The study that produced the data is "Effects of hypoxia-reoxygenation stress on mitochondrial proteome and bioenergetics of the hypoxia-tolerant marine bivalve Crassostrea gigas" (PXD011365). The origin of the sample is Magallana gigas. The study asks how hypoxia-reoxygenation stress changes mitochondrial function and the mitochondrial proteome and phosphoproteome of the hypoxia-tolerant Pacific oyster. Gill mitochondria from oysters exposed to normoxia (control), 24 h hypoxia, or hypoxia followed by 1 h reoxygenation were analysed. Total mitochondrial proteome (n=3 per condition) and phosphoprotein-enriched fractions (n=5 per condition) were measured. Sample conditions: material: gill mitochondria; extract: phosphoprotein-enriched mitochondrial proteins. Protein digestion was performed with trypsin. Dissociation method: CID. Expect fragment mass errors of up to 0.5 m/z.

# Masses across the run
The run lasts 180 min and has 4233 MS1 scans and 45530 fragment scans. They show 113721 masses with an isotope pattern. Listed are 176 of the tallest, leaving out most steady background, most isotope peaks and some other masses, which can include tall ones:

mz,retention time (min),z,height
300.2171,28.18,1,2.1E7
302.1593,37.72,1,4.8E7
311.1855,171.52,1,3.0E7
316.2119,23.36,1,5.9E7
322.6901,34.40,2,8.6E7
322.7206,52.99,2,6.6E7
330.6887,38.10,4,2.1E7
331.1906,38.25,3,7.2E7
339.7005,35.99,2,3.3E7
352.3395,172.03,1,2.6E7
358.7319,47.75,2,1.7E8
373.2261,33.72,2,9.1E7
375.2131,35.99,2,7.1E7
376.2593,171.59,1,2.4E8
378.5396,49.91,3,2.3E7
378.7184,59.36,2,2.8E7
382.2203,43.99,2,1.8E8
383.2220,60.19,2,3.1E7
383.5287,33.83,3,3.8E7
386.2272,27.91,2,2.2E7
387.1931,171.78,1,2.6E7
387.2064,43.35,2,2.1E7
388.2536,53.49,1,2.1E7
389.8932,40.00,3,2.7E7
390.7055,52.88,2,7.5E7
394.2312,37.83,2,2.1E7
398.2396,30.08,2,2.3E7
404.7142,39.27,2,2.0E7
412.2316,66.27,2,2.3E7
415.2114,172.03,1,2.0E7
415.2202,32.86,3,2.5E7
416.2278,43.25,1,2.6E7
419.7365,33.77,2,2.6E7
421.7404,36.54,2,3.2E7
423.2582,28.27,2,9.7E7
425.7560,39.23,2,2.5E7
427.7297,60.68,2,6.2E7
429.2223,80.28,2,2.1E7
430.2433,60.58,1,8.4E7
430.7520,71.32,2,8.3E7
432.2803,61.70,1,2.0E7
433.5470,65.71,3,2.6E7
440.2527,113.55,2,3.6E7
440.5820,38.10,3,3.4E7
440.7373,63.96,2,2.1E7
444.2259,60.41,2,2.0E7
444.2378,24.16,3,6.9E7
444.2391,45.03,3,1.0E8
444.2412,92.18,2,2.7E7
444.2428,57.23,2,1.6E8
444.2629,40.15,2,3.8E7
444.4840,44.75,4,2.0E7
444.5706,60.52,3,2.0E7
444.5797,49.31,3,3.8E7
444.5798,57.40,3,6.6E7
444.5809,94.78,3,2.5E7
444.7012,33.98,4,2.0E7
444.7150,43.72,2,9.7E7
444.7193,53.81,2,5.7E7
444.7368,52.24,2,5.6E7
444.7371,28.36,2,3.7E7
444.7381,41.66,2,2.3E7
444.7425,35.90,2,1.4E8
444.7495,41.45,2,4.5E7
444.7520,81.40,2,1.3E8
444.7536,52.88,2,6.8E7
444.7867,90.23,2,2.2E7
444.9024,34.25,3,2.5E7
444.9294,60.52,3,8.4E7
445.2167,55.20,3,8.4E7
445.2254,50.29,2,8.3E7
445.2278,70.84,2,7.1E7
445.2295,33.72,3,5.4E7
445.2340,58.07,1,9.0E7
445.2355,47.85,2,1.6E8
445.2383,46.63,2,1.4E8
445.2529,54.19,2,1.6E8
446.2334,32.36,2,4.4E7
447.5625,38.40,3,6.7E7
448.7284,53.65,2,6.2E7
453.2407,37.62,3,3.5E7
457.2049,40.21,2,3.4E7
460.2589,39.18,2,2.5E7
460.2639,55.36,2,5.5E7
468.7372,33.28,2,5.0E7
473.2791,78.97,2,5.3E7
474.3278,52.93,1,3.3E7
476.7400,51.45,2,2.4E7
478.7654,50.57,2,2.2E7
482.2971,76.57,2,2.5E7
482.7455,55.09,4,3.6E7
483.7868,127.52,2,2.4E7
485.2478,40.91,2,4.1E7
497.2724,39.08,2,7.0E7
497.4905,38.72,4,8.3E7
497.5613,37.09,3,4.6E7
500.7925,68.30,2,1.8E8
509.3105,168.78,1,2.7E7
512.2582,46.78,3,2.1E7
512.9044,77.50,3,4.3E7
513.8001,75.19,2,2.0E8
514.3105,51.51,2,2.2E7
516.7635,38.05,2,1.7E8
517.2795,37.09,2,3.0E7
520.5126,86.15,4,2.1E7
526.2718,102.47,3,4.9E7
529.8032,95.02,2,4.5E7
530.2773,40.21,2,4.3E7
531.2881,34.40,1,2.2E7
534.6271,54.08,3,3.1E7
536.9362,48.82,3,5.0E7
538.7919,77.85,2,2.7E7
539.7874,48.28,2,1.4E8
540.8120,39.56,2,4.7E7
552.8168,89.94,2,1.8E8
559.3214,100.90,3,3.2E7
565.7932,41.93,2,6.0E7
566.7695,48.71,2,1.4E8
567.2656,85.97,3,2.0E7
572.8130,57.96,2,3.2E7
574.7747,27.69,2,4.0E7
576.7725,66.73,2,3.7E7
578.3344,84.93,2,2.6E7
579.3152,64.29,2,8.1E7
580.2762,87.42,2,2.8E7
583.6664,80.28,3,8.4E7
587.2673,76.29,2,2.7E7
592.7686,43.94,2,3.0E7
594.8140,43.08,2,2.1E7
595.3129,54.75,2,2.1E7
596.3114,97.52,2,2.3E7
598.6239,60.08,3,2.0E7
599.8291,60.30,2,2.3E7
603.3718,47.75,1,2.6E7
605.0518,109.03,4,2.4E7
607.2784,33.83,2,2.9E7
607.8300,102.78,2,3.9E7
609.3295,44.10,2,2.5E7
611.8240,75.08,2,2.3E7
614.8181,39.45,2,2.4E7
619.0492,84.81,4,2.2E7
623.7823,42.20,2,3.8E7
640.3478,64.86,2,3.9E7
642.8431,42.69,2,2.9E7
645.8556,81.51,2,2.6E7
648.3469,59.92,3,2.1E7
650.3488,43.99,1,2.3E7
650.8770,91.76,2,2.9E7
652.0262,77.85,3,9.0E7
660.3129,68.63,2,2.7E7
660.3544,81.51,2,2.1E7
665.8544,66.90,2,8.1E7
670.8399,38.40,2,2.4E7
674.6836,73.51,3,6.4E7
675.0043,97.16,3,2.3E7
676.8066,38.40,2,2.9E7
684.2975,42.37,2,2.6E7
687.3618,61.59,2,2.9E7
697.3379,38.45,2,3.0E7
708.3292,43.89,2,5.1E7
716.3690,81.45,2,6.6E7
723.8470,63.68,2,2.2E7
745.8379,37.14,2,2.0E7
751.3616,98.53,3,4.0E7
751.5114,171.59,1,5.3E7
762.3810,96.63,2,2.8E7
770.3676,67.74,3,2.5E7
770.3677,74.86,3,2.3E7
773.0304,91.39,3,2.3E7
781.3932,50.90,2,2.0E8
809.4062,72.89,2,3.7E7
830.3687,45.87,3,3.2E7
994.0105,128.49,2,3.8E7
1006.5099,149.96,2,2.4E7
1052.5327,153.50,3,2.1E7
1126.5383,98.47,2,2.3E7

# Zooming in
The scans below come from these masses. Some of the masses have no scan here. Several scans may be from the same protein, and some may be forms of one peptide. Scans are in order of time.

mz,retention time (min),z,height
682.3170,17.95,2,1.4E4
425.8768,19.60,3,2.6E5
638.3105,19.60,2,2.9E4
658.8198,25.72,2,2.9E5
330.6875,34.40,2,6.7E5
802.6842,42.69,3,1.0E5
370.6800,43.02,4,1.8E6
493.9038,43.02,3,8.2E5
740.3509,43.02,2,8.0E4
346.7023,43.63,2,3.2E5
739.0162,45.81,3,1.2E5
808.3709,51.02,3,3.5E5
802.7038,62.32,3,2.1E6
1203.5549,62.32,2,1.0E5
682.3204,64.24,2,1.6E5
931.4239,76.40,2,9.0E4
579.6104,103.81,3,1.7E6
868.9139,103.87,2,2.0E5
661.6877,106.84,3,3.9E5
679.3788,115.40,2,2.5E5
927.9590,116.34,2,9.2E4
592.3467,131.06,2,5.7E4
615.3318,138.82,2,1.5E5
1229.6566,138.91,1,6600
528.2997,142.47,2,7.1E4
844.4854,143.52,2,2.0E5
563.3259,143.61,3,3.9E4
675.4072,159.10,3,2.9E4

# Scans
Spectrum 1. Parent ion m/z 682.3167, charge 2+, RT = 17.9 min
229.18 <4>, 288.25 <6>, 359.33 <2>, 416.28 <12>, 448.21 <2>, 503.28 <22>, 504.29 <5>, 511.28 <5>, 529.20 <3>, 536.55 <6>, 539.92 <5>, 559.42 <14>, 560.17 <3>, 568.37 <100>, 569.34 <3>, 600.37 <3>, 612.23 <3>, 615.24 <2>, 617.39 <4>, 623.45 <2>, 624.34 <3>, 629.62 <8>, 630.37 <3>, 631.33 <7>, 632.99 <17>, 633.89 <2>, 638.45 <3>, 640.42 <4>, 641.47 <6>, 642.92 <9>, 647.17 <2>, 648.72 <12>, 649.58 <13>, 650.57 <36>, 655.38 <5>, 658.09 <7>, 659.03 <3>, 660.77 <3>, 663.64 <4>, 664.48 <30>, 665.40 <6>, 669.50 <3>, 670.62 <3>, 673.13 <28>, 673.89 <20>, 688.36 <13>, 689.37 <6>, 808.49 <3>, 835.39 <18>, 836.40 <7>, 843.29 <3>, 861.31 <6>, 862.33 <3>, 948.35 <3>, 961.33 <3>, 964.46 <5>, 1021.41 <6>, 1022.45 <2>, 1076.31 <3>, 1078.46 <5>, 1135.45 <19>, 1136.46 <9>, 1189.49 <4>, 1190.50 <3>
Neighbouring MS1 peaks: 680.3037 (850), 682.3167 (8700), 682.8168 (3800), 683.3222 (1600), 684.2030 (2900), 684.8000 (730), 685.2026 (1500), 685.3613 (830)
Interpretation: VEGGGEM[+15.9949]GQSGAIR
Confidence: 99%
Identified fragments: 229.18 b2 | 288.25 y2 | 359.33 y3 | 416.28 y4 | 503.28 y5 | 504.29 y5 M+1 | 529.20 b6 | 559.42 y12-H2O++ | 568.37 y12++ | 631.33 y6 | 632.99 y13++ | 673.13 precursor-H2O++ | 688.36 y7 | 689.37 y7 M+1 | 835.39 y8 | 836.40 y8 M+1 | 843.29 b9-H2O | 861.31 b9 | 862.33 b9 M+1 | 948.35 b10 | 964.46 y9 | 1021.41 y10 | 1022.45 y10 M+1 | 1078.46 y11 | 1135.45 y12 | 1136.46 y12 M+1 | 1189.49 b13 | 1190.50 b13 M+1

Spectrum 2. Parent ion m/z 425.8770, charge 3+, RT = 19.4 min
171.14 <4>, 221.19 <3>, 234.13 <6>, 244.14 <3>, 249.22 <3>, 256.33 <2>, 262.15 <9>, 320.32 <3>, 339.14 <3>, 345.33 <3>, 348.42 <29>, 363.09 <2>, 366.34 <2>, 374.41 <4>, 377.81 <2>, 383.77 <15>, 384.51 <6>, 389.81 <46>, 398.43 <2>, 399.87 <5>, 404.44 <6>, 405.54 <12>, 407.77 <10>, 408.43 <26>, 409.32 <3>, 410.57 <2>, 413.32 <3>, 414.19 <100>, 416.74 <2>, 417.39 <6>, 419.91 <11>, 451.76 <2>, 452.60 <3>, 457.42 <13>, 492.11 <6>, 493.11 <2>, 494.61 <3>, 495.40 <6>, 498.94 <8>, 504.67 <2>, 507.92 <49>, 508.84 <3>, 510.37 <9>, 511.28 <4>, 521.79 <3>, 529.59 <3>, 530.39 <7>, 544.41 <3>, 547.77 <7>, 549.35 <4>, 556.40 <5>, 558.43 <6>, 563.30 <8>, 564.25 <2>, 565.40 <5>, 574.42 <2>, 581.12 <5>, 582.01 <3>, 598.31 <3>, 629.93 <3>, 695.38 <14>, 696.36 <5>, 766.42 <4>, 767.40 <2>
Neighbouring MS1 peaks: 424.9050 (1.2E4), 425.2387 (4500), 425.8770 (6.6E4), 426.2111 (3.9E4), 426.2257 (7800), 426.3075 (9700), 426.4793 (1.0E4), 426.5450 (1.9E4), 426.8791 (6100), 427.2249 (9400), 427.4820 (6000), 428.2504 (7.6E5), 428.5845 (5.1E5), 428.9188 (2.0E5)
Interpretation: C[+57.0215]TTFAPSHVQK
Confidence: 99%
Identified fragments: 234.13 a2 | 262.15 b2 | 348.42 y6++ | 363.09 b3 | 419.91 precursor-H2O+++ | 457.42 y8++ | 507.92 y9++ | 510.37 b4 | 598.31 y5 | 695.38 y6 | 696.36 y6 M+1 | 766.42 y7 | 767.40 y7 M+1

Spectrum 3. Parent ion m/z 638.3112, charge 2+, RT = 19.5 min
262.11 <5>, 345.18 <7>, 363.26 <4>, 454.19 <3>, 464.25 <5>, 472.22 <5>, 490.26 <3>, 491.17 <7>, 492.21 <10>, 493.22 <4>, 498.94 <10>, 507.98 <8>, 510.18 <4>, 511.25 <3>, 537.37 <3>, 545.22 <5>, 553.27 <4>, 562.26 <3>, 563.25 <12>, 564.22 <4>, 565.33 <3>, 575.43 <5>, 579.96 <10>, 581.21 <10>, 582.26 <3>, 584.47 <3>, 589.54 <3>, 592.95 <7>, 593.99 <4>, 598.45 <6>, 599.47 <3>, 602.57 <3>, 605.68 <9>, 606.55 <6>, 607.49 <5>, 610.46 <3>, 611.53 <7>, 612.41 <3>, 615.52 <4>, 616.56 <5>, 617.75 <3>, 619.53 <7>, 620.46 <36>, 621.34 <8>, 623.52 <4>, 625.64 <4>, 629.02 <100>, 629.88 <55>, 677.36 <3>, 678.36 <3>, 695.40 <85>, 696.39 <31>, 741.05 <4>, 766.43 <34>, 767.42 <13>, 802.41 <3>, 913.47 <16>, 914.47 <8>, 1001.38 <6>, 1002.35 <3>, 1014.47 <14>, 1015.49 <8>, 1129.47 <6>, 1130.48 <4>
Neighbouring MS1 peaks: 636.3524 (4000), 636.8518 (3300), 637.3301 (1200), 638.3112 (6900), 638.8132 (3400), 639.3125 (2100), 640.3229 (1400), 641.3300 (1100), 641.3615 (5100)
The same neutral mass as scan 2, at another charge and at about the same time. Recurring here: scan 2's b2, b3, b4, y5, y6 and y7.
Interpretation: C[+57.0215]TTFAPSHVQK
Confidence: 99%
Identified fragments: 262.11 b2 | 345.18 b3-H2O | 363.26 b3 | 492.21 b4-H2O | 498.94 y9-H2O++ | 510.18 b4 | 511.25 y4 | 553.27 a5 | 563.25 b5-H2O | 564.22 b5-H2O M+1 | 581.21 b5 | 582.26 b5 M+1 | 598.45 y5 | 629.02 precursor-H2O++ | 677.36 y6-H2O | 695.40 y6 | 696.39 y6 M+1 | 766.43 y7 | 767.42 y7 M+1 | 913.47 y8 | 914.47 y8 M+1 | 1001.38 b9 | 1002.35 b9 M+1 | 1014.47 y9 | 1015.49 y9 M+1 | 1129.47 b10 | 1130.48 b10 M+1

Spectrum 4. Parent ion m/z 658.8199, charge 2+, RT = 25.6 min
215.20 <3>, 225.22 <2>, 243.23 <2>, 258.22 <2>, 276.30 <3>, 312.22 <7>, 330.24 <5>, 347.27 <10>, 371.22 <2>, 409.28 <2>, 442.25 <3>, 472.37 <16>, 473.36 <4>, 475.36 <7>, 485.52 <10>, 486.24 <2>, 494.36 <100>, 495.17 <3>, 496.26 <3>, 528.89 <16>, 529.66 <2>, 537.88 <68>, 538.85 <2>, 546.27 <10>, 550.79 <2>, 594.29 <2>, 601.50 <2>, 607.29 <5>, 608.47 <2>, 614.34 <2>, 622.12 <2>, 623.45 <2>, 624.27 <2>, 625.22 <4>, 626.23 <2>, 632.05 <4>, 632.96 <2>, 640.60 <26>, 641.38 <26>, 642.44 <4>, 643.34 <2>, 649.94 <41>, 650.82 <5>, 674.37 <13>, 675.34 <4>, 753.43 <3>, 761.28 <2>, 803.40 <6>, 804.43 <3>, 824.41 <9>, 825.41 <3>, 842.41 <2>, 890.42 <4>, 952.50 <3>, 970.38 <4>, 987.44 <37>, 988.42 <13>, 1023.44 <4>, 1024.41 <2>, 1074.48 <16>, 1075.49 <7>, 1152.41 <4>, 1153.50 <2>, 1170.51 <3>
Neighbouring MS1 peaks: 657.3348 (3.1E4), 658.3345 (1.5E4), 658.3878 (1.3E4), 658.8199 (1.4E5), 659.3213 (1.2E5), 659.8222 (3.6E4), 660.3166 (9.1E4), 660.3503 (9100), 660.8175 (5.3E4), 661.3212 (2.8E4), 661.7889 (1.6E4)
Interpretation: ELSPSEQAQAEK
Confidence: 99%
Identified fragments: 215.20 a2 | 243.23 b2 | 258.22 y2-H2O | 276.30 y2 | 312.22 b3-H2O | 347.27 y3 | 475.36 y4 | 485.52 y9-H2O++ | 494.36 y9++ | 528.89 y10-H2O++ | 537.88 y10++ | 546.27 y5 | 594.29 y11++ | 625.22 b6-H2O | 643.34 b6 | 649.94 precursor-H2O++ | 674.37 y6 | 675.34 y6 M+1 | 753.43 b7-H2O | 803.40 y7 | 804.43 y7 M+1 | 824.41 b8-H2O | 842.41 b8 | 890.42 y8 | 952.50 b9-H2O | 987.44 y9 | 988.42 y9 M+1 | 1023.44 b10-H2O | 1074.48 y10 | 1075.49 y10 M+1 | 1170.51 b11

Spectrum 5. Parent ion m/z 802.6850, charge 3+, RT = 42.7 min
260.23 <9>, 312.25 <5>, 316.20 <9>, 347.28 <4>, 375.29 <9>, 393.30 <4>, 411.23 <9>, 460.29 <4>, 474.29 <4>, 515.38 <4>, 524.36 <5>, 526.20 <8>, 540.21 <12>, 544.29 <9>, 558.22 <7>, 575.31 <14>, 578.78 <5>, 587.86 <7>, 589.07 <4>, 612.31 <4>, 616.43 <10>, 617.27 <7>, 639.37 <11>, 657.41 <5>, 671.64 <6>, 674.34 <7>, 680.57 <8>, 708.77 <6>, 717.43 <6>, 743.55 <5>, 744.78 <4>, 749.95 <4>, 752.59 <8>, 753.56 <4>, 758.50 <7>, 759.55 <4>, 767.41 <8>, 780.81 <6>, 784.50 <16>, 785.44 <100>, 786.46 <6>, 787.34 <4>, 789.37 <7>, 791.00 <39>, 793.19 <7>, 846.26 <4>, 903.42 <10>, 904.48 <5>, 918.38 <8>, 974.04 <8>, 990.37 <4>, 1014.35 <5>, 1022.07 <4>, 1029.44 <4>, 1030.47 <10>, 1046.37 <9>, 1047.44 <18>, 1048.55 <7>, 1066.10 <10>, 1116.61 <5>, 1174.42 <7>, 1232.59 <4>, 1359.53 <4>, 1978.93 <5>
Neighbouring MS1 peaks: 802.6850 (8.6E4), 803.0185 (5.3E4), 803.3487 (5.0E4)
Interpretation: [+42.0106]-SDRESGDEQQGQGSGEQELATR
Confidence: 99%
Identified fragments: 347.28 y3 | 460.29 y4 | 587.86 b10++ | 616.43 b11++ | 674.34 b6 | 708.77 b13++ | 717.43 y6 | 752.59 b14++ | 780.81 b15++ | 789.37 b7 | 903.42 y8 | 904.48 y8 M+1 | 918.38 b8 | 974.04 b18++ | 990.37 y9 | 1030.47 b19++ or y10-NH3 | 1046.37 b9 | 1047.44 y10 | 1048.55 y10 M+1 | 1066.10 b20++ | 1116.61 b21++ | 1174.42 b10 | 1232.59 y12 | 1359.53 b12

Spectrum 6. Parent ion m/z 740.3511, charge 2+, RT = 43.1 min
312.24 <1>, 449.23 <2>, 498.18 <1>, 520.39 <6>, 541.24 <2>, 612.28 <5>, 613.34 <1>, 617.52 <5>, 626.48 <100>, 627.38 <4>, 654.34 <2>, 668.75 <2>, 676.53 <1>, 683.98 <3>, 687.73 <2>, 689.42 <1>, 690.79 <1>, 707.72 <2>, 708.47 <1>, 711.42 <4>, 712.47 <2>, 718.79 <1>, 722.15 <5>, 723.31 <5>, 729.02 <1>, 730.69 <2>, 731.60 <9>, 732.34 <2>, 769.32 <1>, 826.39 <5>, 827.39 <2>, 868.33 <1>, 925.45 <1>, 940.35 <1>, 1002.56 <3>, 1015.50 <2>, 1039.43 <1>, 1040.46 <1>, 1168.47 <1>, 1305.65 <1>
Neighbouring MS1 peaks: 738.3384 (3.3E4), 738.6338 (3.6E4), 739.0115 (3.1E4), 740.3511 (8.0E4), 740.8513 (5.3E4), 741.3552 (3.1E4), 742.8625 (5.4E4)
Interpretation: IDPDNVDVYHHR
Confidence: 99%
Identified fragments: 449.23 y3 | 520.39 y8++ | 612.28 y4 | 613.34 y4 M+1 | 617.52 y10-H2O++ | 626.48 y10++ | 654.34 b6 | 683.98 y11++ | 711.42 y5 | 712.47 y5 M+1 | 731.60 precursor-H2O++ | 769.32 b7 | 826.39 y6 | 827.39 y6 M+1

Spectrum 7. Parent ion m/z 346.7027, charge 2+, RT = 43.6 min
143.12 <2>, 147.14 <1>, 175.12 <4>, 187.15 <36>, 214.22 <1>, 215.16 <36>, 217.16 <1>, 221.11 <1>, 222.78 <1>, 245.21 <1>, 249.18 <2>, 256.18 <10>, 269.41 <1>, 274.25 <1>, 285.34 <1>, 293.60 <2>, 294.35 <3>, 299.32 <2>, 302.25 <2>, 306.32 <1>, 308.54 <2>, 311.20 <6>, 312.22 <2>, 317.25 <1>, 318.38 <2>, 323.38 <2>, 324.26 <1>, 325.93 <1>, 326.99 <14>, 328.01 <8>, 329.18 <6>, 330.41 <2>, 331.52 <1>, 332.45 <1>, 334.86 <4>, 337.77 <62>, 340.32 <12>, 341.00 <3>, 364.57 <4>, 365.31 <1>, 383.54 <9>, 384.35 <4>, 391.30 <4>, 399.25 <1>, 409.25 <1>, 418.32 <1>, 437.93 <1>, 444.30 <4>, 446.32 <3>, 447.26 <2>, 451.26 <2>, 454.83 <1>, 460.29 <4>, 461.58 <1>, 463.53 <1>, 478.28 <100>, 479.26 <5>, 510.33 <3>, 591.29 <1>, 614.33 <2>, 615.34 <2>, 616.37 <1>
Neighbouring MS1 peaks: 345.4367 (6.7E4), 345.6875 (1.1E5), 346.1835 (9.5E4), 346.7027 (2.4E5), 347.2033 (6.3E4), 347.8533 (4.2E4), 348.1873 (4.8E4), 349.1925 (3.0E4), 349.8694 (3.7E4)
Interpretation: not identified

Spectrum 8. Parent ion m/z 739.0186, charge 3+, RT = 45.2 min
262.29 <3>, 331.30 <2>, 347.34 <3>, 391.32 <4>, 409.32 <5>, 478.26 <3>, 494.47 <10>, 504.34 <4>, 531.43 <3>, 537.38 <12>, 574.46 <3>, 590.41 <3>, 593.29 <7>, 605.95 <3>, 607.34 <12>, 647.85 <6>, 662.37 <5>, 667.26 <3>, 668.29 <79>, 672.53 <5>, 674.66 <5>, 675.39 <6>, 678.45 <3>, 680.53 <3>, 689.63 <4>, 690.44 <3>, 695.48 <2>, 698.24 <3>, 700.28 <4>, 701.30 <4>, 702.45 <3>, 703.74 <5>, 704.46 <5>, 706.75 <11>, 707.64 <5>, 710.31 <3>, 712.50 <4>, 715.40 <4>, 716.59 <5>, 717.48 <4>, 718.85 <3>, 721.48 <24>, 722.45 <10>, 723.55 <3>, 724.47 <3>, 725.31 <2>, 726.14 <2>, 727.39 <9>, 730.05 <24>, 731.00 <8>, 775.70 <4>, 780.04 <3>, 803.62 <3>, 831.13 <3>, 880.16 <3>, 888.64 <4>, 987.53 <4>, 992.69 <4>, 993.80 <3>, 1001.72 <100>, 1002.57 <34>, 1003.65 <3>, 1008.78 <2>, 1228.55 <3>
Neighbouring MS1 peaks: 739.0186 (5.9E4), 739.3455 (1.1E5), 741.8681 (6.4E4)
Interpretation: NVPEN[+0.9840]SEKELSPSEQAQAEK
Confidence: 50%
Identified fragments: 347.34 y3 | 494.47 y9++ | 537.38 b5-H2O or y10++ | 668.29 y18+++ | 706.75 b13++ | 831.13 y15++ | 888.64 y16++ | 987.53 y9 | 1001.72 y18++ | 1228.55 b11

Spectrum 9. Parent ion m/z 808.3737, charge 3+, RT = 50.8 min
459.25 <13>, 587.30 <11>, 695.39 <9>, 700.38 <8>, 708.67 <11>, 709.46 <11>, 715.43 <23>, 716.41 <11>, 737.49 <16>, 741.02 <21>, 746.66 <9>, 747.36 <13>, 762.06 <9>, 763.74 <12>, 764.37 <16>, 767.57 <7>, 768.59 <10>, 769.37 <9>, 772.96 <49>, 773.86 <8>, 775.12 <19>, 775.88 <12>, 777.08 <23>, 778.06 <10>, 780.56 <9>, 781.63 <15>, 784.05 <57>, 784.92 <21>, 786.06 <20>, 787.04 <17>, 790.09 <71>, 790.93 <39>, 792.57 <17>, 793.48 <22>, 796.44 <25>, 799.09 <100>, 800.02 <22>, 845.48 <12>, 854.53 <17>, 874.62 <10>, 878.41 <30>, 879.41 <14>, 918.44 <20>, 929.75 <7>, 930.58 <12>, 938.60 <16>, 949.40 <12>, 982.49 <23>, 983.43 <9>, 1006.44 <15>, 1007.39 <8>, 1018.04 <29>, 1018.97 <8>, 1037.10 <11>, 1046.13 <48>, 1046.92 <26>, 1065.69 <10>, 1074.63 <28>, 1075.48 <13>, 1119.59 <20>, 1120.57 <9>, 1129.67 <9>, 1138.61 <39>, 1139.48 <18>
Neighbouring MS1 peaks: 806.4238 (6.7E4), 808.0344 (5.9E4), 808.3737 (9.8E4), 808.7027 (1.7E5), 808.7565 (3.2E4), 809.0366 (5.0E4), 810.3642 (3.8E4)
Interpretation: ALM[+15.9949]SQQN[+0.9840]GHSDETGAYQQALQK via the M+1 peak
Confidence: 70%
Identified fragments: 459.25 y4 | 587.30 y5 | 708.67 b13++ | 715.43 y6 | 716.41 y6 M+1 | 737.49 b14++ | 772.96 b15++ | 790.09 b7 | 790.93 b7 M+1 | 854.53 b16++ | 874.62 y16++ | 878.41 y7 | 879.41 y7 M+1 | 918.44 b17++ | 938.60 y17++ | 949.40 y8 | 982.49 b18++ | 1006.44 y9 | 1007.39 y9 M+1 | 1018.04 b19++ | 1046.13 y19++ | 1074.63 b20++ | 1119.59 y20++ | 1138.61 b21++

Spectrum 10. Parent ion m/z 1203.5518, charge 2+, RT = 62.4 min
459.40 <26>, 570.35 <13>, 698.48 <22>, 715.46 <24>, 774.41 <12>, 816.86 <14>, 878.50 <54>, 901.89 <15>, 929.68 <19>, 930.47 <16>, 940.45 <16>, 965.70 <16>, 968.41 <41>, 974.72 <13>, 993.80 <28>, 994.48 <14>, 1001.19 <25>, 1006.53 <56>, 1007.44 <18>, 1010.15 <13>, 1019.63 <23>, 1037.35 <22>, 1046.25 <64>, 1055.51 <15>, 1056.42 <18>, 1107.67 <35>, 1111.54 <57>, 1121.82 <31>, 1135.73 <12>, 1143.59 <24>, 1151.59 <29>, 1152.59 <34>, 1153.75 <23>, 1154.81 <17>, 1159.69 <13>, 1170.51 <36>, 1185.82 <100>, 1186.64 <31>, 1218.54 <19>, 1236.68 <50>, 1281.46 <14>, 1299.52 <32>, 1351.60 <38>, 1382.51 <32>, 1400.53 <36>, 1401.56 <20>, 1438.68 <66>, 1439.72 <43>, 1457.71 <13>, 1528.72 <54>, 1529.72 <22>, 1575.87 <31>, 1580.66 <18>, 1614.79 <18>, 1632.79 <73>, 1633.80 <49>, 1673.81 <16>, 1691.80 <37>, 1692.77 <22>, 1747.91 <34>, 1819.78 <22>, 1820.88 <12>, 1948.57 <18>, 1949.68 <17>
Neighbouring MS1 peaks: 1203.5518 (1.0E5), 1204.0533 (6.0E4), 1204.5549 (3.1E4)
Interpretation: ALMSQQN[+0.9840]GHSDETGAYQQALQK
Confidence: 98%
Identified fragments: 459.40 y4 | 570.35 y5-NH3 | 698.48 y6-NH3 | 715.46 y6 | 774.41 b7 | 816.86 y15++ | 878.50 y7 | 929.68 y17-H2O++ | 940.45 a9 | 968.41 b9 | 974.72 b18++ | 1006.53 y9 | 1007.44 y9 M+1 | 1010.15 b19++ | 1046.25 y19++ | 1055.51 b10 | 1107.67 y10 | 1111.54 y20++ | 1152.59 b11-H2O | 1153.75 b11-H2O M+1 | 1170.51 b11 | 1218.54 y11-H2O | 1236.68 y11 | 1281.46 b12-H2O | 1299.52 b12 | 1351.60 y12 | 1400.53 b13 | 1401.56 b13 M+1 | 1438.68 y13 | 1439.72 y13 M+1 | 1457.71 b14 | 1528.72 b15 | 1529.72 b15 M+1 | 1575.87 y14 | 1614.79 y15-H2O | 1632.79 y15 | 1633.80 y15 M+1 | 1673.81 b16-H2O | 1691.80 b16 | 1692.77 b16 M+1 | 1747.91 y16 | 1819.78 b17 | 1820.88 b17 M+1

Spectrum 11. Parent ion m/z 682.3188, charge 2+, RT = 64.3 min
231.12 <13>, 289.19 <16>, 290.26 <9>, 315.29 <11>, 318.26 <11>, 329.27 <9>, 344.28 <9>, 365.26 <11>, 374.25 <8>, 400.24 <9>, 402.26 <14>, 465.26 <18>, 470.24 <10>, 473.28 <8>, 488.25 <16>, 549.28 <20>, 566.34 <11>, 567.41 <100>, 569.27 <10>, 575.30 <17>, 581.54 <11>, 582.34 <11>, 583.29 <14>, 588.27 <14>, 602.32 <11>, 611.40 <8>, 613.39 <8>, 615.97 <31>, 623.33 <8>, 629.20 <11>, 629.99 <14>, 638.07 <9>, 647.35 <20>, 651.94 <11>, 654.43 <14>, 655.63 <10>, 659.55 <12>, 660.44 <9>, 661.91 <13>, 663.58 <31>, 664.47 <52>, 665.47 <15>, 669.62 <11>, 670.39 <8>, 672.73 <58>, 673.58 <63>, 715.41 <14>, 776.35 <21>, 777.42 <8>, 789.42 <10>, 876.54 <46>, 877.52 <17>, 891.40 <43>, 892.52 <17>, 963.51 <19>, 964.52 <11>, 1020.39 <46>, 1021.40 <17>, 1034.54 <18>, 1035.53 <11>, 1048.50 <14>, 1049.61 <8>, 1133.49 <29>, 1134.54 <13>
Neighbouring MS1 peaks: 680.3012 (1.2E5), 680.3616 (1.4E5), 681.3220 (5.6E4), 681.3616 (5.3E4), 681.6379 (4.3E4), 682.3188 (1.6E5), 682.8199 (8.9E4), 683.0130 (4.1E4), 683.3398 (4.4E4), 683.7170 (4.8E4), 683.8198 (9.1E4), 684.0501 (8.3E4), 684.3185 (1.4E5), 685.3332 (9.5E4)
Interpretation: MVIEDC[+71.0371]NEALR
Confidence: 85%
Identified fragments: 231.12 b2 | 344.28 b3 | 470.24 y4-H2O | 473.28 b4 | 488.25 y4 | 567.41 y9++ | 588.27 b5 | 602.32 y5 | 673.58 precursor-H2O++ | 776.35 y6 | 777.42 y6 M+1 | 891.40 y7 | 892.52 y7 M+1 | 1020.39 y8 | 1021.40 y8 M+1 | 1133.49 y9 | 1134.54 y9 M+1

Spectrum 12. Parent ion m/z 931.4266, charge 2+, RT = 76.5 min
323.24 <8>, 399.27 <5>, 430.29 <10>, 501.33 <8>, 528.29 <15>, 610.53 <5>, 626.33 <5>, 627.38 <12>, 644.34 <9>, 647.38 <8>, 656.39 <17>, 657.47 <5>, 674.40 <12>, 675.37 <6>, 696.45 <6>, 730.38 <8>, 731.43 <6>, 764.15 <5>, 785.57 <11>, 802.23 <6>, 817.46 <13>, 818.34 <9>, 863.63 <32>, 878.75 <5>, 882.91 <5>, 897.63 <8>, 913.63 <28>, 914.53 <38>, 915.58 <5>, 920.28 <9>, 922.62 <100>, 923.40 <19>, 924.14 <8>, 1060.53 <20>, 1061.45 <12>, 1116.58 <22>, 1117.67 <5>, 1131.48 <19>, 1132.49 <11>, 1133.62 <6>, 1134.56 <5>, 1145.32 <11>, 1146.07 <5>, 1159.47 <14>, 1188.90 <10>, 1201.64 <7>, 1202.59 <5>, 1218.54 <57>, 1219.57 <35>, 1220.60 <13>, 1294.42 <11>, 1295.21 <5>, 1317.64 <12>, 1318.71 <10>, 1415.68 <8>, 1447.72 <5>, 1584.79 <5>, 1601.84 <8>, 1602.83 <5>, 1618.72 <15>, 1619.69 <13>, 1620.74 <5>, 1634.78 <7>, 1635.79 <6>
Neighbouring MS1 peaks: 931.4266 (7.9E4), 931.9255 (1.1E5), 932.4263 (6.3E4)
Interpretation: QVGMEVSAENSNDAWPK
Confidence: 99%
Identified fragments: 399.27 b4-NH3 | 430.29 y3 | 501.33 y4 | 528.29 b5-NH3 | 626.33 b6-H2O | 627.38 b6-NH3 | 644.34 b6 | 730.38 y6 | 817.46 y7 | 818.34 y7 M+1 | 922.62 precursor-H2O++ | 1060.53 y9 | 1061.45 y9 M+1 | 1131.48 y10 | 1201.64 y11-NH3 | 1202.59 y11-NH3 M+1 | 1218.54 y11 | 1219.57 y11 M+1 | 1317.64 y12 | 1318.71 y12 M+1 | 1415.68 b14-NH3 | 1618.72 b15 | 1619.69 b15 M+1 | 1634.78 y15 | 1635.79 y15 M+1

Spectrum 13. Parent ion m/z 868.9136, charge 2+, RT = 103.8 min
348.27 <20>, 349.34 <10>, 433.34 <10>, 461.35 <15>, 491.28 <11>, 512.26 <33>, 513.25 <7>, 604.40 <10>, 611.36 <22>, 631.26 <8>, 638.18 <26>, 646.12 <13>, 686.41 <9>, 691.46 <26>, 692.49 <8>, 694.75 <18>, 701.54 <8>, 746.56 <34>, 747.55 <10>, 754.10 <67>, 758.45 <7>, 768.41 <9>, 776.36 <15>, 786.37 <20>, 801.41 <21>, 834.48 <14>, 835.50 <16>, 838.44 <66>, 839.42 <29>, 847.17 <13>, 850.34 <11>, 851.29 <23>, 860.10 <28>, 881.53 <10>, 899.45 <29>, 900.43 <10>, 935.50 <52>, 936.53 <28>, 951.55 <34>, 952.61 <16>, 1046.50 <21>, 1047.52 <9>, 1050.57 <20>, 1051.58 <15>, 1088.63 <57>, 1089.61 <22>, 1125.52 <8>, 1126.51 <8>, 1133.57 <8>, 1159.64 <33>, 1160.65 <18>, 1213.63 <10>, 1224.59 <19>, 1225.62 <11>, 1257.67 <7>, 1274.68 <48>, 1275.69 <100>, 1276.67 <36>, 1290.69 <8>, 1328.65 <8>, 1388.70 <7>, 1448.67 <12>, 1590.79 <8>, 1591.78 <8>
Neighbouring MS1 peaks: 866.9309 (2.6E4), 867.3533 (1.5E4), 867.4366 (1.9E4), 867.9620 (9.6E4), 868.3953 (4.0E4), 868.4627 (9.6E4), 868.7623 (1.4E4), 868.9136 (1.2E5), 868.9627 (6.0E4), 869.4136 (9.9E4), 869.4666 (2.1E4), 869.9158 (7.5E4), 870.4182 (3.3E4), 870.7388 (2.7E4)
Interpretation: TESEMAHLFSLSDAAK
Confidence: 99%
Identified fragments: 491.28 y5 | 604.40 y6 | 631.26 b6-H2O | 646.12 y12++ | 691.46 y7 | 692.49 y7 M+1 | 701.54 y13-H2O++ | 754.10 y14++ | 758.45 a7 | 768.41 b7-H2O | 786.37 b7 | 838.44 y8 | 839.42 y8 M+1 | 860.10 precursor-H2O++ | 899.45 b8 | 900.43 b8 M+1 | 951.55 y9 | 952.61 y9 M+1 | 1046.50 b9 | 1047.52 b9 M+1 | 1088.63 y10 | 1089.61 y10 M+1 | 1133.57 b10 | 1159.64 y11 | 1160.65 y11 M+1 | 1290.69 y12 | 1448.67 b13 | 1590.79 b15 | 1591.78 b15 M+1

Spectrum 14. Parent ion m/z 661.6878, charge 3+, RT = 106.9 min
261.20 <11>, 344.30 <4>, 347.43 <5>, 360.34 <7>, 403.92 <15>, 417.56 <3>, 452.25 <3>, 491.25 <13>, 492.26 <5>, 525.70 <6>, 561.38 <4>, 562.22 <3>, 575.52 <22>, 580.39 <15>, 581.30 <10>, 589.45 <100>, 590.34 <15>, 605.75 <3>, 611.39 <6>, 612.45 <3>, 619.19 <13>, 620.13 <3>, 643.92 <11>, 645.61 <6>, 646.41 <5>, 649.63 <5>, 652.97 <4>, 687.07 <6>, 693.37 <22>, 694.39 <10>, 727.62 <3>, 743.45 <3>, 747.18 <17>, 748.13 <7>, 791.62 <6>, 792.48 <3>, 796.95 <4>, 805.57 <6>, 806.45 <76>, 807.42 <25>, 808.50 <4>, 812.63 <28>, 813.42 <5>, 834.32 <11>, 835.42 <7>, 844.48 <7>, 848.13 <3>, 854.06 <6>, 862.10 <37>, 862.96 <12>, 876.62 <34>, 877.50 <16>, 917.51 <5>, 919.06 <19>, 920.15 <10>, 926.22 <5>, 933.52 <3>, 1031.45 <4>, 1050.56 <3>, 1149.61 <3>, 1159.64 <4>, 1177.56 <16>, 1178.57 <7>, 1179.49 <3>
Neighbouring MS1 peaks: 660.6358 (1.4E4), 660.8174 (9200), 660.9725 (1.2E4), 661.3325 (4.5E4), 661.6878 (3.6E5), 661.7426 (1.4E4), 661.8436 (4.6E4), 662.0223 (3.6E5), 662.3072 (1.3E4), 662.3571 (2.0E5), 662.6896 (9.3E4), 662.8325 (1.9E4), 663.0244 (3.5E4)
Interpretation: HGLSNALLPFVSQQMVNK
Confidence: 99%
Identified fragments: 261.20 y2 | 360.34 y3 | 403.92 b8++ | 452.25 b9++ | 491.25 y4 | 525.70 b10++ | 575.52 b11++ | 580.39 b6 or y10-H2O++ | 589.45 y10++ | 619.19 y5 or b12++ | 693.37 b7 | 694.39 b7 M+1 | 747.18 b14++ or y6 | 806.45 b8 | 807.42 b8 M+1 | 812.63 b15++ | 834.32 y7 | 835.42 y7 M+1 | 862.10 b16++ | 919.06 b17++ | 933.52 y8 | 1050.56 b10 | 1149.61 b11 | 1177.56 y10 | 1178.57 y10 M+1

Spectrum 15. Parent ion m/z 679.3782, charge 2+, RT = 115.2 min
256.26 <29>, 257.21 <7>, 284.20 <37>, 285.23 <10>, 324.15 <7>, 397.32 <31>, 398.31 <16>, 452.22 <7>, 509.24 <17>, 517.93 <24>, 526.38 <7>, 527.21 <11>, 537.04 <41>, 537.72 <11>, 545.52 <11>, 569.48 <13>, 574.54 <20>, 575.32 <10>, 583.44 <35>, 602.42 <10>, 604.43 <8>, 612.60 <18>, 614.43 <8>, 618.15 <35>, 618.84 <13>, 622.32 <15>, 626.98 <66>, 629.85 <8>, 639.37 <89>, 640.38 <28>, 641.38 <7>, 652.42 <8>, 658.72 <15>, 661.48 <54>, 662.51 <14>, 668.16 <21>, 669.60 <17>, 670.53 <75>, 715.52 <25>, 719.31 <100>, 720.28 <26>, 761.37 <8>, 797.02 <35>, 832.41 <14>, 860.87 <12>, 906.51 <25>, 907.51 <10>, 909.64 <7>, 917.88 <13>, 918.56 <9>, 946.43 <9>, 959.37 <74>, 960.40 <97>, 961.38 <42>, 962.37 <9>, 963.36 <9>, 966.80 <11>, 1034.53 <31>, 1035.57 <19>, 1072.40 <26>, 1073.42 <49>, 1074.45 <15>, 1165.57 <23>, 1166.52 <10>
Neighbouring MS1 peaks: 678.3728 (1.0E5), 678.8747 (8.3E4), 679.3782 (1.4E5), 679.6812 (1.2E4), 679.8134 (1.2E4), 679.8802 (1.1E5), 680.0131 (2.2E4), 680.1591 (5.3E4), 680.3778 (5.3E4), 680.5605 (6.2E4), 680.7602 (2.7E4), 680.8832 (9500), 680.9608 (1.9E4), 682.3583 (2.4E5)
Interpretation: KLGINLPGLGAMSS
Confidence: 99%
Identified fragments: 324.15 y3 | 397.32 b8++ | 452.22 y5 | 509.24 b5-NH3 | 517.93 b11++ | 526.38 b5 | 583.44 b12++ | 622.32 b6-NH3 or y7 | 626.98 b13++ | 639.37 b6 | 640.38 b6 M+1 | 670.53 precursor-H2O++ | 719.31 y8 | 720.28 y8 M+1 | 832.41 y9 | 906.51 b9 | 907.51 b9 M+1 | 946.43 y10 | 1034.53 b11 | 1035.57 b11 M+1 | 1165.57 b12 | 1166.52 b12 M+1

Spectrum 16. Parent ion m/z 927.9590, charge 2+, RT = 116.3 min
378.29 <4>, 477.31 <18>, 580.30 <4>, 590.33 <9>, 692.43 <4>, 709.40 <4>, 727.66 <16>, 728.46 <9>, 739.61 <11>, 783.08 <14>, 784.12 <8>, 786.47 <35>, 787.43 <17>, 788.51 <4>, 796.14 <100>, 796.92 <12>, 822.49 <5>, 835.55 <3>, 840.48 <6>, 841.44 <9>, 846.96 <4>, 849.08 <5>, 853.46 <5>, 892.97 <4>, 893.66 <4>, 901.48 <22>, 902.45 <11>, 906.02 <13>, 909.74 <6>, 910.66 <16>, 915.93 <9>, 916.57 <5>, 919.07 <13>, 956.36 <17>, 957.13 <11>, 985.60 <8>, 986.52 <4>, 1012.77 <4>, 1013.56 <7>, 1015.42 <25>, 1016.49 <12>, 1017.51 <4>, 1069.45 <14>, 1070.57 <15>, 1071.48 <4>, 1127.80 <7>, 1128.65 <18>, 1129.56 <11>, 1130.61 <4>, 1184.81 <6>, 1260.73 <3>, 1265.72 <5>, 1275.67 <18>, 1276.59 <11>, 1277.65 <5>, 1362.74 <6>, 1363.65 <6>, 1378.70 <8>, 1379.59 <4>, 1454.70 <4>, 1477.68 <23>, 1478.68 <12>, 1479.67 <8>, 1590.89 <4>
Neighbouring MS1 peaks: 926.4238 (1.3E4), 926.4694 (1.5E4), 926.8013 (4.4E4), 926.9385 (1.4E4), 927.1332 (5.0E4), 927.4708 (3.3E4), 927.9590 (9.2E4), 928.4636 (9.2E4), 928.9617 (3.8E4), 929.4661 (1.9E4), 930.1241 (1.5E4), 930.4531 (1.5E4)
Interpretation: TYLN[+0.9840]SFLNDPVINESK
Confidence: 95%
Identified fragments: 378.29 b3 | 477.31 y4 | 580.30 b5 | 590.33 y5 | 709.40 b6-H2O | 739.61 y13++ | 786.47 y7 | 787.43 y7 M+1 | 796.14 y14++ | 822.49 b7-H2O | 840.48 b7 | 901.48 y8 | 902.45 y8 M+1 | 919.07 precursor-H2O++ | 1015.42 y9 | 1016.49 y9 M+1 | 1069.45 b9 | 1128.65 y10 | 1129.56 y10 M+1 | 1265.72 b11 | 1275.67 y11 | 1276.59 y11 M+1 | 1362.74 y12 | 1363.65 y12 M+1 | 1378.70 b12 | 1379.59 b12 M+1 | 1477.68 y13 | 1478.68 y13 M+1 | 1590.89 y14

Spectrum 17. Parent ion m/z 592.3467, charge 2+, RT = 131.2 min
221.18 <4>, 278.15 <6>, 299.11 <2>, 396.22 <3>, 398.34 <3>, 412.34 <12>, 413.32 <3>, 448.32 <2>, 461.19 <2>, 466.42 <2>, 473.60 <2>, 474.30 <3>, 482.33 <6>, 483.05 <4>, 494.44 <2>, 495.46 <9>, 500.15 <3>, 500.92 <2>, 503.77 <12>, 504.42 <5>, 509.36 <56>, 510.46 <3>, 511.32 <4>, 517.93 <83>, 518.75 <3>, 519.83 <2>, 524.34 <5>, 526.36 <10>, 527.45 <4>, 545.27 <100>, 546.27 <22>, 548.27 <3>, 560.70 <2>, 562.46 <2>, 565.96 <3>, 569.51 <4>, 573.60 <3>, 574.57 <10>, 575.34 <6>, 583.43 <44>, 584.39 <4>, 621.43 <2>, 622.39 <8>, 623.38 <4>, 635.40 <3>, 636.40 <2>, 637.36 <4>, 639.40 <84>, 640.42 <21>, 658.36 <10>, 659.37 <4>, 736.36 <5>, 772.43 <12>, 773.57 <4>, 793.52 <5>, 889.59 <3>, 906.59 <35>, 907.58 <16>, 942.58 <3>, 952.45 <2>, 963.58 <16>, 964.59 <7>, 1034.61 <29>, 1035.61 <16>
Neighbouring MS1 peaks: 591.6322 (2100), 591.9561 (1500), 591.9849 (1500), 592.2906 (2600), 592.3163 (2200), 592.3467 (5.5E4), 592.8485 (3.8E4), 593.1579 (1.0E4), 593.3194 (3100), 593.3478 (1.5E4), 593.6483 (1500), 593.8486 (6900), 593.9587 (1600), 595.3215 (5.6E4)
Relative to scan 15, this peptide measures about 174.06 Da lighter. Shared peaks include scan 15's b5, b6, b9, b11 and b11++. Moved by the same mass: that scan's y5 to 278.15 (y3 here), y8 to 545.27 (y6 here), y9 to 658.36 (y7 here), y10 to 772.43 (y8 here).
Interpretation: KLGINLPGLGAM
Confidence: 99%
Identified fragments: 221.18 y2 | 278.15 y3 | 299.11 b3 | 412.34 b4 | 413.32 b4 M+1 | 448.32 y5 | 509.36 b5-NH3 | 510.46 b5-NH3 M+1 | 517.93 b11++ | 526.36 b5 | 527.45 b5 M+1 | 545.27 y6 | 546.27 y6 M+1 | 583.43 precursor-H2O++ | 621.43 b6-H2O | 622.39 b6-NH3 | 623.38 b6-NH3 M+1 | 639.40 b6 | 640.42 b6 M+1 | 658.36 y7 | 659.37 y7 M+1 | 772.43 y8 | 773.57 y8 M+1 | 793.52 b8 | 889.59 b9-NH3 | 906.59 b9 | 907.58 b9 M+1 | 942.58 y10 | 963.58 b10 | 964.59 b10 M+1 | 1034.61 b11 | 1035.61 b11 M+1

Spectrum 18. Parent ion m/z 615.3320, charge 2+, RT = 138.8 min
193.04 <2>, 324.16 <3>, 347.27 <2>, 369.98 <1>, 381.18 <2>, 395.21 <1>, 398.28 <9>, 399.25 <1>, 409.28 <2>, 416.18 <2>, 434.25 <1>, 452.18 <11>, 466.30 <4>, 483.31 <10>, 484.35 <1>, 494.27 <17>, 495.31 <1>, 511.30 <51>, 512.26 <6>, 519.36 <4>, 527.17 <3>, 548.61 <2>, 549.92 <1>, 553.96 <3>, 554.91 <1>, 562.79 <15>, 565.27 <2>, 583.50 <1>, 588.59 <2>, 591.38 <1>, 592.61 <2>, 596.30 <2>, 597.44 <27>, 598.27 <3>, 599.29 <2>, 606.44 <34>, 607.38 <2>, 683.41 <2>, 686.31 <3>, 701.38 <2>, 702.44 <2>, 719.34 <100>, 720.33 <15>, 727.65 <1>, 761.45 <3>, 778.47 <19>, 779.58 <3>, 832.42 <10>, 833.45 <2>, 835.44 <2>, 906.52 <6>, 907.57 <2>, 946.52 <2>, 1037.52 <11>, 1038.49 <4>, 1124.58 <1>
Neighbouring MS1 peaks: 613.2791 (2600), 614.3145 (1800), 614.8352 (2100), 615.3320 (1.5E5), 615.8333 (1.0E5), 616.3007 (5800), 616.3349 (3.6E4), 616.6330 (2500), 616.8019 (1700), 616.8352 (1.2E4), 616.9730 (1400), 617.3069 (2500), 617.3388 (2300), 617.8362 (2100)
Against scan 15, the neutral mass is about 128.09 Da lighter. The peaks in common include that scan's y3, y5, y8, y9 and y10. Moved by the same mass: that scan's b5 to 398.28 (b4 here), b6 to 511.30 (b5 here), b9 to 778.47 (b8 here), b11 to 906.52 (b10 here), b12 to 1037.52 (b11 here).
Interpretation: LGINLPGLGAMSS
Confidence: 99%
Identified fragments: 193.04 y2 | 324.16 y3 | 398.28 b4 | 399.25 b4 M+1 | 452.18 y5 | 483.31 a5 | 494.27 b5-NH3 | 495.31 b5-NH3 M+1 | 511.30 b5 | 512.26 b5 M+1 | 606.44 precursor-H2O++ | 701.38 y8-H2O | 719.34 y8 | 720.33 y8 M+1 | 761.45 b8-NH3 | 778.47 b8 | 779.58 b8 M+1 | 832.42 y9 | 833.45 y9 M+1 | 835.44 b9 | 906.52 b10 | 907.57 b10 M+1 | 946.52 y10 | 1037.52 b11 | 1038.49 b11 M+1 | 1124.58 b12

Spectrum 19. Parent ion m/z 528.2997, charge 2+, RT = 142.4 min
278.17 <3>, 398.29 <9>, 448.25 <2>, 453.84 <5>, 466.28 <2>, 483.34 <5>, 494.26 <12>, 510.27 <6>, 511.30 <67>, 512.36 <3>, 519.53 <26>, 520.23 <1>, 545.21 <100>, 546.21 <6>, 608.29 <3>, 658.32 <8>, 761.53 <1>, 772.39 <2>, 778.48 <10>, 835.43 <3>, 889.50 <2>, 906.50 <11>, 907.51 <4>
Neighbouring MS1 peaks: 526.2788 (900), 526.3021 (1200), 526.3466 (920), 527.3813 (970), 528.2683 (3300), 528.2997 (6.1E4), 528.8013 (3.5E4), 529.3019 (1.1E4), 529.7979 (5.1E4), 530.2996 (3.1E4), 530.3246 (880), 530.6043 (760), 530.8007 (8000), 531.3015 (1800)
Relative to scan 17, this peptide measures about 128.09 Da lighter. Recurring here: scan 17's y3, y5, y6, y7 and y8. Moved by the same mass: that scan's b5 to 398.29 (b4 here), b6 to 511.30 (b5 here), b9 to 778.48 (b8 here), b10 to 835.43 (b9 here), b11 to 906.50 (b10 here).
Interpretation: LGINLPGLGAM
Confidence: 99%
Identified fragments: 278.17 y3 | 398.29 b4 | 448.25 y5 | 483.34 a5 | 494.26 b5-NH3 | 511.30 b5 | 512.36 b5 M+1 | 519.53 precursor-H2O++ | 545.21 y6 | 546.21 y6 M+1 | 608.29 b6 | 658.32 y7 | 761.53 b8-NH3 | 772.39 y8 | 778.48 b8 | 835.43 b9 | 889.50 b10-NH3 | 906.50 b10 | 907.51 b10 M+1

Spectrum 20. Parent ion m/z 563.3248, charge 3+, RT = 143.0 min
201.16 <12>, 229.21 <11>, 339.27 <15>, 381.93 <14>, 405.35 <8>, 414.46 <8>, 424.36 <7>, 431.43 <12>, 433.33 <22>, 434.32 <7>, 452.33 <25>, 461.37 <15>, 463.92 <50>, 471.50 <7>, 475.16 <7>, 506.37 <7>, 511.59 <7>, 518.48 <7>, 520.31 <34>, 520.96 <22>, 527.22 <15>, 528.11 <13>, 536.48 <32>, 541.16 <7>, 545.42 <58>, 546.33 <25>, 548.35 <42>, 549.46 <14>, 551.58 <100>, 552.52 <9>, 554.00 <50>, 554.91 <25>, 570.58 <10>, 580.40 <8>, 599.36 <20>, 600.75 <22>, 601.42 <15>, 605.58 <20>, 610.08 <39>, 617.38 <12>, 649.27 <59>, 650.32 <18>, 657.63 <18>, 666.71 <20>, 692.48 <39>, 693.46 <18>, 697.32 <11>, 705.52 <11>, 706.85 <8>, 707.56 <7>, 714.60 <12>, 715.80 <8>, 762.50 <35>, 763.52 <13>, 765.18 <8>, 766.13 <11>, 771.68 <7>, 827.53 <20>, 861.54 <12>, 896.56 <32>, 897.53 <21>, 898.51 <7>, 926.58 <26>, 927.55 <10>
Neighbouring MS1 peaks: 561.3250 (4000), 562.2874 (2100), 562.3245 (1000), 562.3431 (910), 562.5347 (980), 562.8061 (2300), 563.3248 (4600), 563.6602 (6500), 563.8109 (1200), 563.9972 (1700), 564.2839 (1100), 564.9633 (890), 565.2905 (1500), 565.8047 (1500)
Interpretation: EQVLFPLVLTSSLNK
Confidence: 99%
Identified fragments: 381.93 y7++ | 405.35 b7-H2O++ | 414.46 b7++ | 431.43 y8++ | 452.33 b4-H2O | 461.37 y4 | 463.92 b8++ | 511.59 b9-H2O++ | 520.31 b9++ | 536.48 y10++ | 548.35 y5 | 549.46 y5 M+1 | 599.36 b5-H2O | 605.58 b11-H2O++ | 610.08 y11++ | 617.38 b5 | 649.27 y6 | 650.32 y6 M+1 | 666.71 y12++ | 705.52 b13-H2O++ | 714.60 b13++ | 762.50 y7 | 763.52 y7 M+1 | 827.53 b7 | 861.54 y8 | 926.58 b8 | 927.55 b8 M+1

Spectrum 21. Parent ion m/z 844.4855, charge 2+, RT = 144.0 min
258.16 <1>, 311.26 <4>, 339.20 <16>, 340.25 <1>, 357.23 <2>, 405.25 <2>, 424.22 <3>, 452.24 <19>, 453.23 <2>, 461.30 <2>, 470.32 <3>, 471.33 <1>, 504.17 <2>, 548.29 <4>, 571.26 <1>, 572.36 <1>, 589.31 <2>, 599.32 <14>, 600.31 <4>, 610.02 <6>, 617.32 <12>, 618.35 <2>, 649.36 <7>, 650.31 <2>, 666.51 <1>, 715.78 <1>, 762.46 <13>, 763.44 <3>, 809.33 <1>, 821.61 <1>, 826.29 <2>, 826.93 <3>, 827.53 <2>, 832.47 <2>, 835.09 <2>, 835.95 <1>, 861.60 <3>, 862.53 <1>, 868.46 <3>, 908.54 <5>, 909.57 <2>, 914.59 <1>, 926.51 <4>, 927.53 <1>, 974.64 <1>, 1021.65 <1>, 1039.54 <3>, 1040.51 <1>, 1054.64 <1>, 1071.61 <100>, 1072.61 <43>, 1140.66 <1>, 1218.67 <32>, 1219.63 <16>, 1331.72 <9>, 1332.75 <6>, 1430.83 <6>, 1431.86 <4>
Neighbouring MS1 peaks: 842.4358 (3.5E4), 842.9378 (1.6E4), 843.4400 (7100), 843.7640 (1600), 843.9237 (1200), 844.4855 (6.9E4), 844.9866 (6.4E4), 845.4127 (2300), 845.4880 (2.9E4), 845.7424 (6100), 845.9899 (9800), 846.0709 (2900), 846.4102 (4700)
The same neutral mass as scan 20, at another charge. Shared peaks include scan 20's b7, b8, y4, y5, y6, y7, y8 and y11++.
Interpretation: EQVLFPLVLTSSLNK
Confidence: 99%
Identified fragments: 339.20 b3-H2O | 452.24 b4-H2O | 461.30 y4 | 470.32 b4 | 548.29 y5 | 589.31 a5 | 599.32 b5-H2O | 610.02 y11++ | 617.32 b5 | 618.35 b5 M+1 | 649.36 y6 | 650.31 y6 M+1 | 762.46 y7 | 763.44 y7 M+1 | 827.53 b7 | 861.60 y8 | 862.53 y8 M+1 | 908.54 b8-H2O | 926.51 b8 | 927.53 b8 M+1 | 1039.54 b9 | 1040.51 b9 M+1 | 1071.61 y10 | 1072.61 y10 M+1 | 1140.66 b10 | 1218.67 y11 | 1219.63 y11 M+1 | 1331.72 y12 | 1332.75 y12 M+1 | 1430.83 y13 | 1431.86 y13 M+1

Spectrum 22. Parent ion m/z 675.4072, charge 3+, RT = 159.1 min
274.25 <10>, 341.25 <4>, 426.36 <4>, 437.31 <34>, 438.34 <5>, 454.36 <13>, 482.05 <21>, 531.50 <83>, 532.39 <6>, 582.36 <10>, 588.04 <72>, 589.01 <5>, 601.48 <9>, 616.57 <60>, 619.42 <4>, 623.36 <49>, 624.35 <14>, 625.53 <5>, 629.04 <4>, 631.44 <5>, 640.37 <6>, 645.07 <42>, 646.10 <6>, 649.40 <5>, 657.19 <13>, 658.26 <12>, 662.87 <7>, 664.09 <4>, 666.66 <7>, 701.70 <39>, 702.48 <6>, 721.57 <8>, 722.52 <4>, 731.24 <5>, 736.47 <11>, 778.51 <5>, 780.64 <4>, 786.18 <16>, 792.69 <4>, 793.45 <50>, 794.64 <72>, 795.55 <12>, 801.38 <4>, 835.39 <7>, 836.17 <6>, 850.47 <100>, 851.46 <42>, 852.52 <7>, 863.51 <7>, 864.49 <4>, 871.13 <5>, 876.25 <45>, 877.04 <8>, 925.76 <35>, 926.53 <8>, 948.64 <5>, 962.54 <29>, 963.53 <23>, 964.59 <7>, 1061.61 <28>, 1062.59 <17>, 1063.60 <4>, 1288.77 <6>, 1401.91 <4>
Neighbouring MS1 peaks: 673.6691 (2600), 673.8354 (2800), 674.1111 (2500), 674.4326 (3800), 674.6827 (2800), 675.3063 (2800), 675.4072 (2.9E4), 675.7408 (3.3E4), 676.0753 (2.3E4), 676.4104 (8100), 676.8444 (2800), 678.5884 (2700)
Interpretation: IGLAVGAPIAVVLGGLWYVR
Confidence: 99%
Identified fragments: 274.25 y2 | 437.31 y3 | 438.34 y3 M+1 | 454.36 b5 | 482.05 b11++ | 531.50 b12++ | 582.36 b7 | 588.04 b13++ | 616.57 b14++ | 623.36 y4 | 624.35 y4 M+1 | 645.07 b15++ | 701.70 b16++ | 736.47 y5 | 786.18 y15++ | 793.45 y6 | 794.64 b17++ | 850.47 y7 | 851.46 y7 M+1 | 863.51 b10 | 864.49 b10 M+1 | 871.13 y17++ | 876.25 b18++ | 925.76 b19++ | 962.54 b11 | 963.53 y8 | 964.59 y8 M+1 | 1061.61 b12 | 1062.59 y9 | 1063.60 y9 M+1 | 1288.77 b15 | 1401.91 b16

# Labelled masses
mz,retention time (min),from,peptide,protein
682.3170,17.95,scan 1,VEGGGEM[+15.9949]GQSGAIR,"28S ribosomal protein S9, mitochondrial (A0A8W8JAP3)"
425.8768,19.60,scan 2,C[+57.0215]TTFAPSHVQK,Mitochondrial import receptor subunit TOM70 (A0A8W8KPE4)
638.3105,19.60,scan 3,C[+57.0215]TTFAPSHVQK,Mitochondrial import receptor subunit TOM70 (A0A8W8KPE4)
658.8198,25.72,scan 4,ELSPSEQAQAEK,Mitochondrial import receptor subunit TOM70 (A0A8W8KPE4)
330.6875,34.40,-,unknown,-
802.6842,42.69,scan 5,[+42.0106]-SDRESGDEQQGQGSGEQELATR,Transcriptional activator protein Pur-alpha (K1RWS2)
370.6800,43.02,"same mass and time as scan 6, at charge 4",IDPDNVDVYHHR,Mitochondrial import receptor subunit TOM70 (A0A8W8KPE4)
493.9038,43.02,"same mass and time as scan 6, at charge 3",IDPDNVDVYHHR,Mitochondrial import receptor subunit TOM70 (A0A8W8KPE4)
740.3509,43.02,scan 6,IDPDNVDVYHHR,Mitochondrial import receptor subunit TOM70 (A0A8W8KPE4)
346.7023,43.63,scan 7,unknown,-
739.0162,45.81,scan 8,NVPEN[+0.9840]SEKELSPSEQAQAEK (only a guess),"Mitochondrial import receptor subunit TOM70 (A0A8W8KPE4), if the peptide is right"
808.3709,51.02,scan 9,ALM[+15.9949]SQQN[+0.9840]GHSDETGAYQQALQK via the M+1 peak (uncertain),"a variant or close relative of Mitochondrial import receptor subunit TOM70 (A0A8W8KPE4), if the peptide is right"
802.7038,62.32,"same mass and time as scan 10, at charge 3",ALMSQQN[+0.9840]GHSDETGAYQQALQK,a variant or close relative of Mitochondrial import receptor subunit TOM70 (A0A8W8KPE4)
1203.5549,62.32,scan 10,ALMSQQN[+0.9840]GHSDETGAYQQALQK,a variant or close relative of Mitochondrial import receptor subunit TOM70 (A0A8W8KPE4)
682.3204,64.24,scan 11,MVIEDC[+71.0371]NEALR,Mitochondrial import receptor subunit TOM70 (A0A8W8KPE4)
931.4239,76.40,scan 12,QVGMEVSAENSNDAWPK,Mitochondrial import receptor subunit TOM70 (A0A8W8KPE4)
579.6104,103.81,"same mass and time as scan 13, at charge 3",TESEMAHLFSLSDAAK,Mitochondrial import receptor subunit TOM70 (A0A8W8KPE4)
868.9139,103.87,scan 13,TESEMAHLFSLSDAAK,Mitochondrial import receptor subunit TOM70 (A0A8W8KPE4)
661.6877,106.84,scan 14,HGLSNALLPFVSQQMVNK,"28S ribosomal protein S9, mitochondrial (A0A8W8JAP3)"
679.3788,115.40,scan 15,KLGINLPGLGAMSS,Mitochondrial import receptor subunit TOM70 (A0A8W8KPE4)
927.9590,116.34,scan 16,TYLN[+0.9840]SFLNDPVINESK,Mitochondrial import receptor subunit TOM70 (A0A8W8KPE4)
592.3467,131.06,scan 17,KLGINLPGLGAM,Mitochondrial import receptor subunit TOM70 (A0A8W8KPE4)
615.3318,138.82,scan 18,LGINLPGLGAMSS,Mitochondrial import receptor subunit TOM70 (A0A8W8KPE4)
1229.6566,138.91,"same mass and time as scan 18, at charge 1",LGINLPGLGAMSS,Mitochondrial import receptor subunit TOM70 (A0A8W8KPE4)
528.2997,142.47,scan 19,LGINLPGLGAM,Mitochondrial import receptor subunit TOM70 (A0A8W8KPE4)
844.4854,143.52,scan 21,EQVLFPLVLTSSLNK,"28S ribosomal protein S9, mitochondrial (A0A8W8JAP3)"
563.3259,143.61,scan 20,EQVLFPLVLTSSLNK,"28S ribosomal protein S9, mitochondrial (A0A8W8JAP3)"
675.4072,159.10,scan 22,IGLAVGAPIAVVLGGLWYVR,Mitochondrial import receptor subunit TOM70 (A0A8W8KPE4)

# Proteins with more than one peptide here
- Scans 1, 14, 20 and 21: 3 peptides of 28S ribosomal protein S9, mitochondrial (A0A8W8JAP3, Magallana gigas). These scans cover residues 320-334 and 341-372 of its 405 residues.
- Scans 2, 3, 4, 6, 10, 11, 12, 13, 15, 16, 17, 18, 19 and 22: 13 peptides of Mitochondrial import receptor subunit TOM70 (A0A8W8KPE4, Magallana gigas) or of its close relatives. Scans 8 and 9 may belong here too.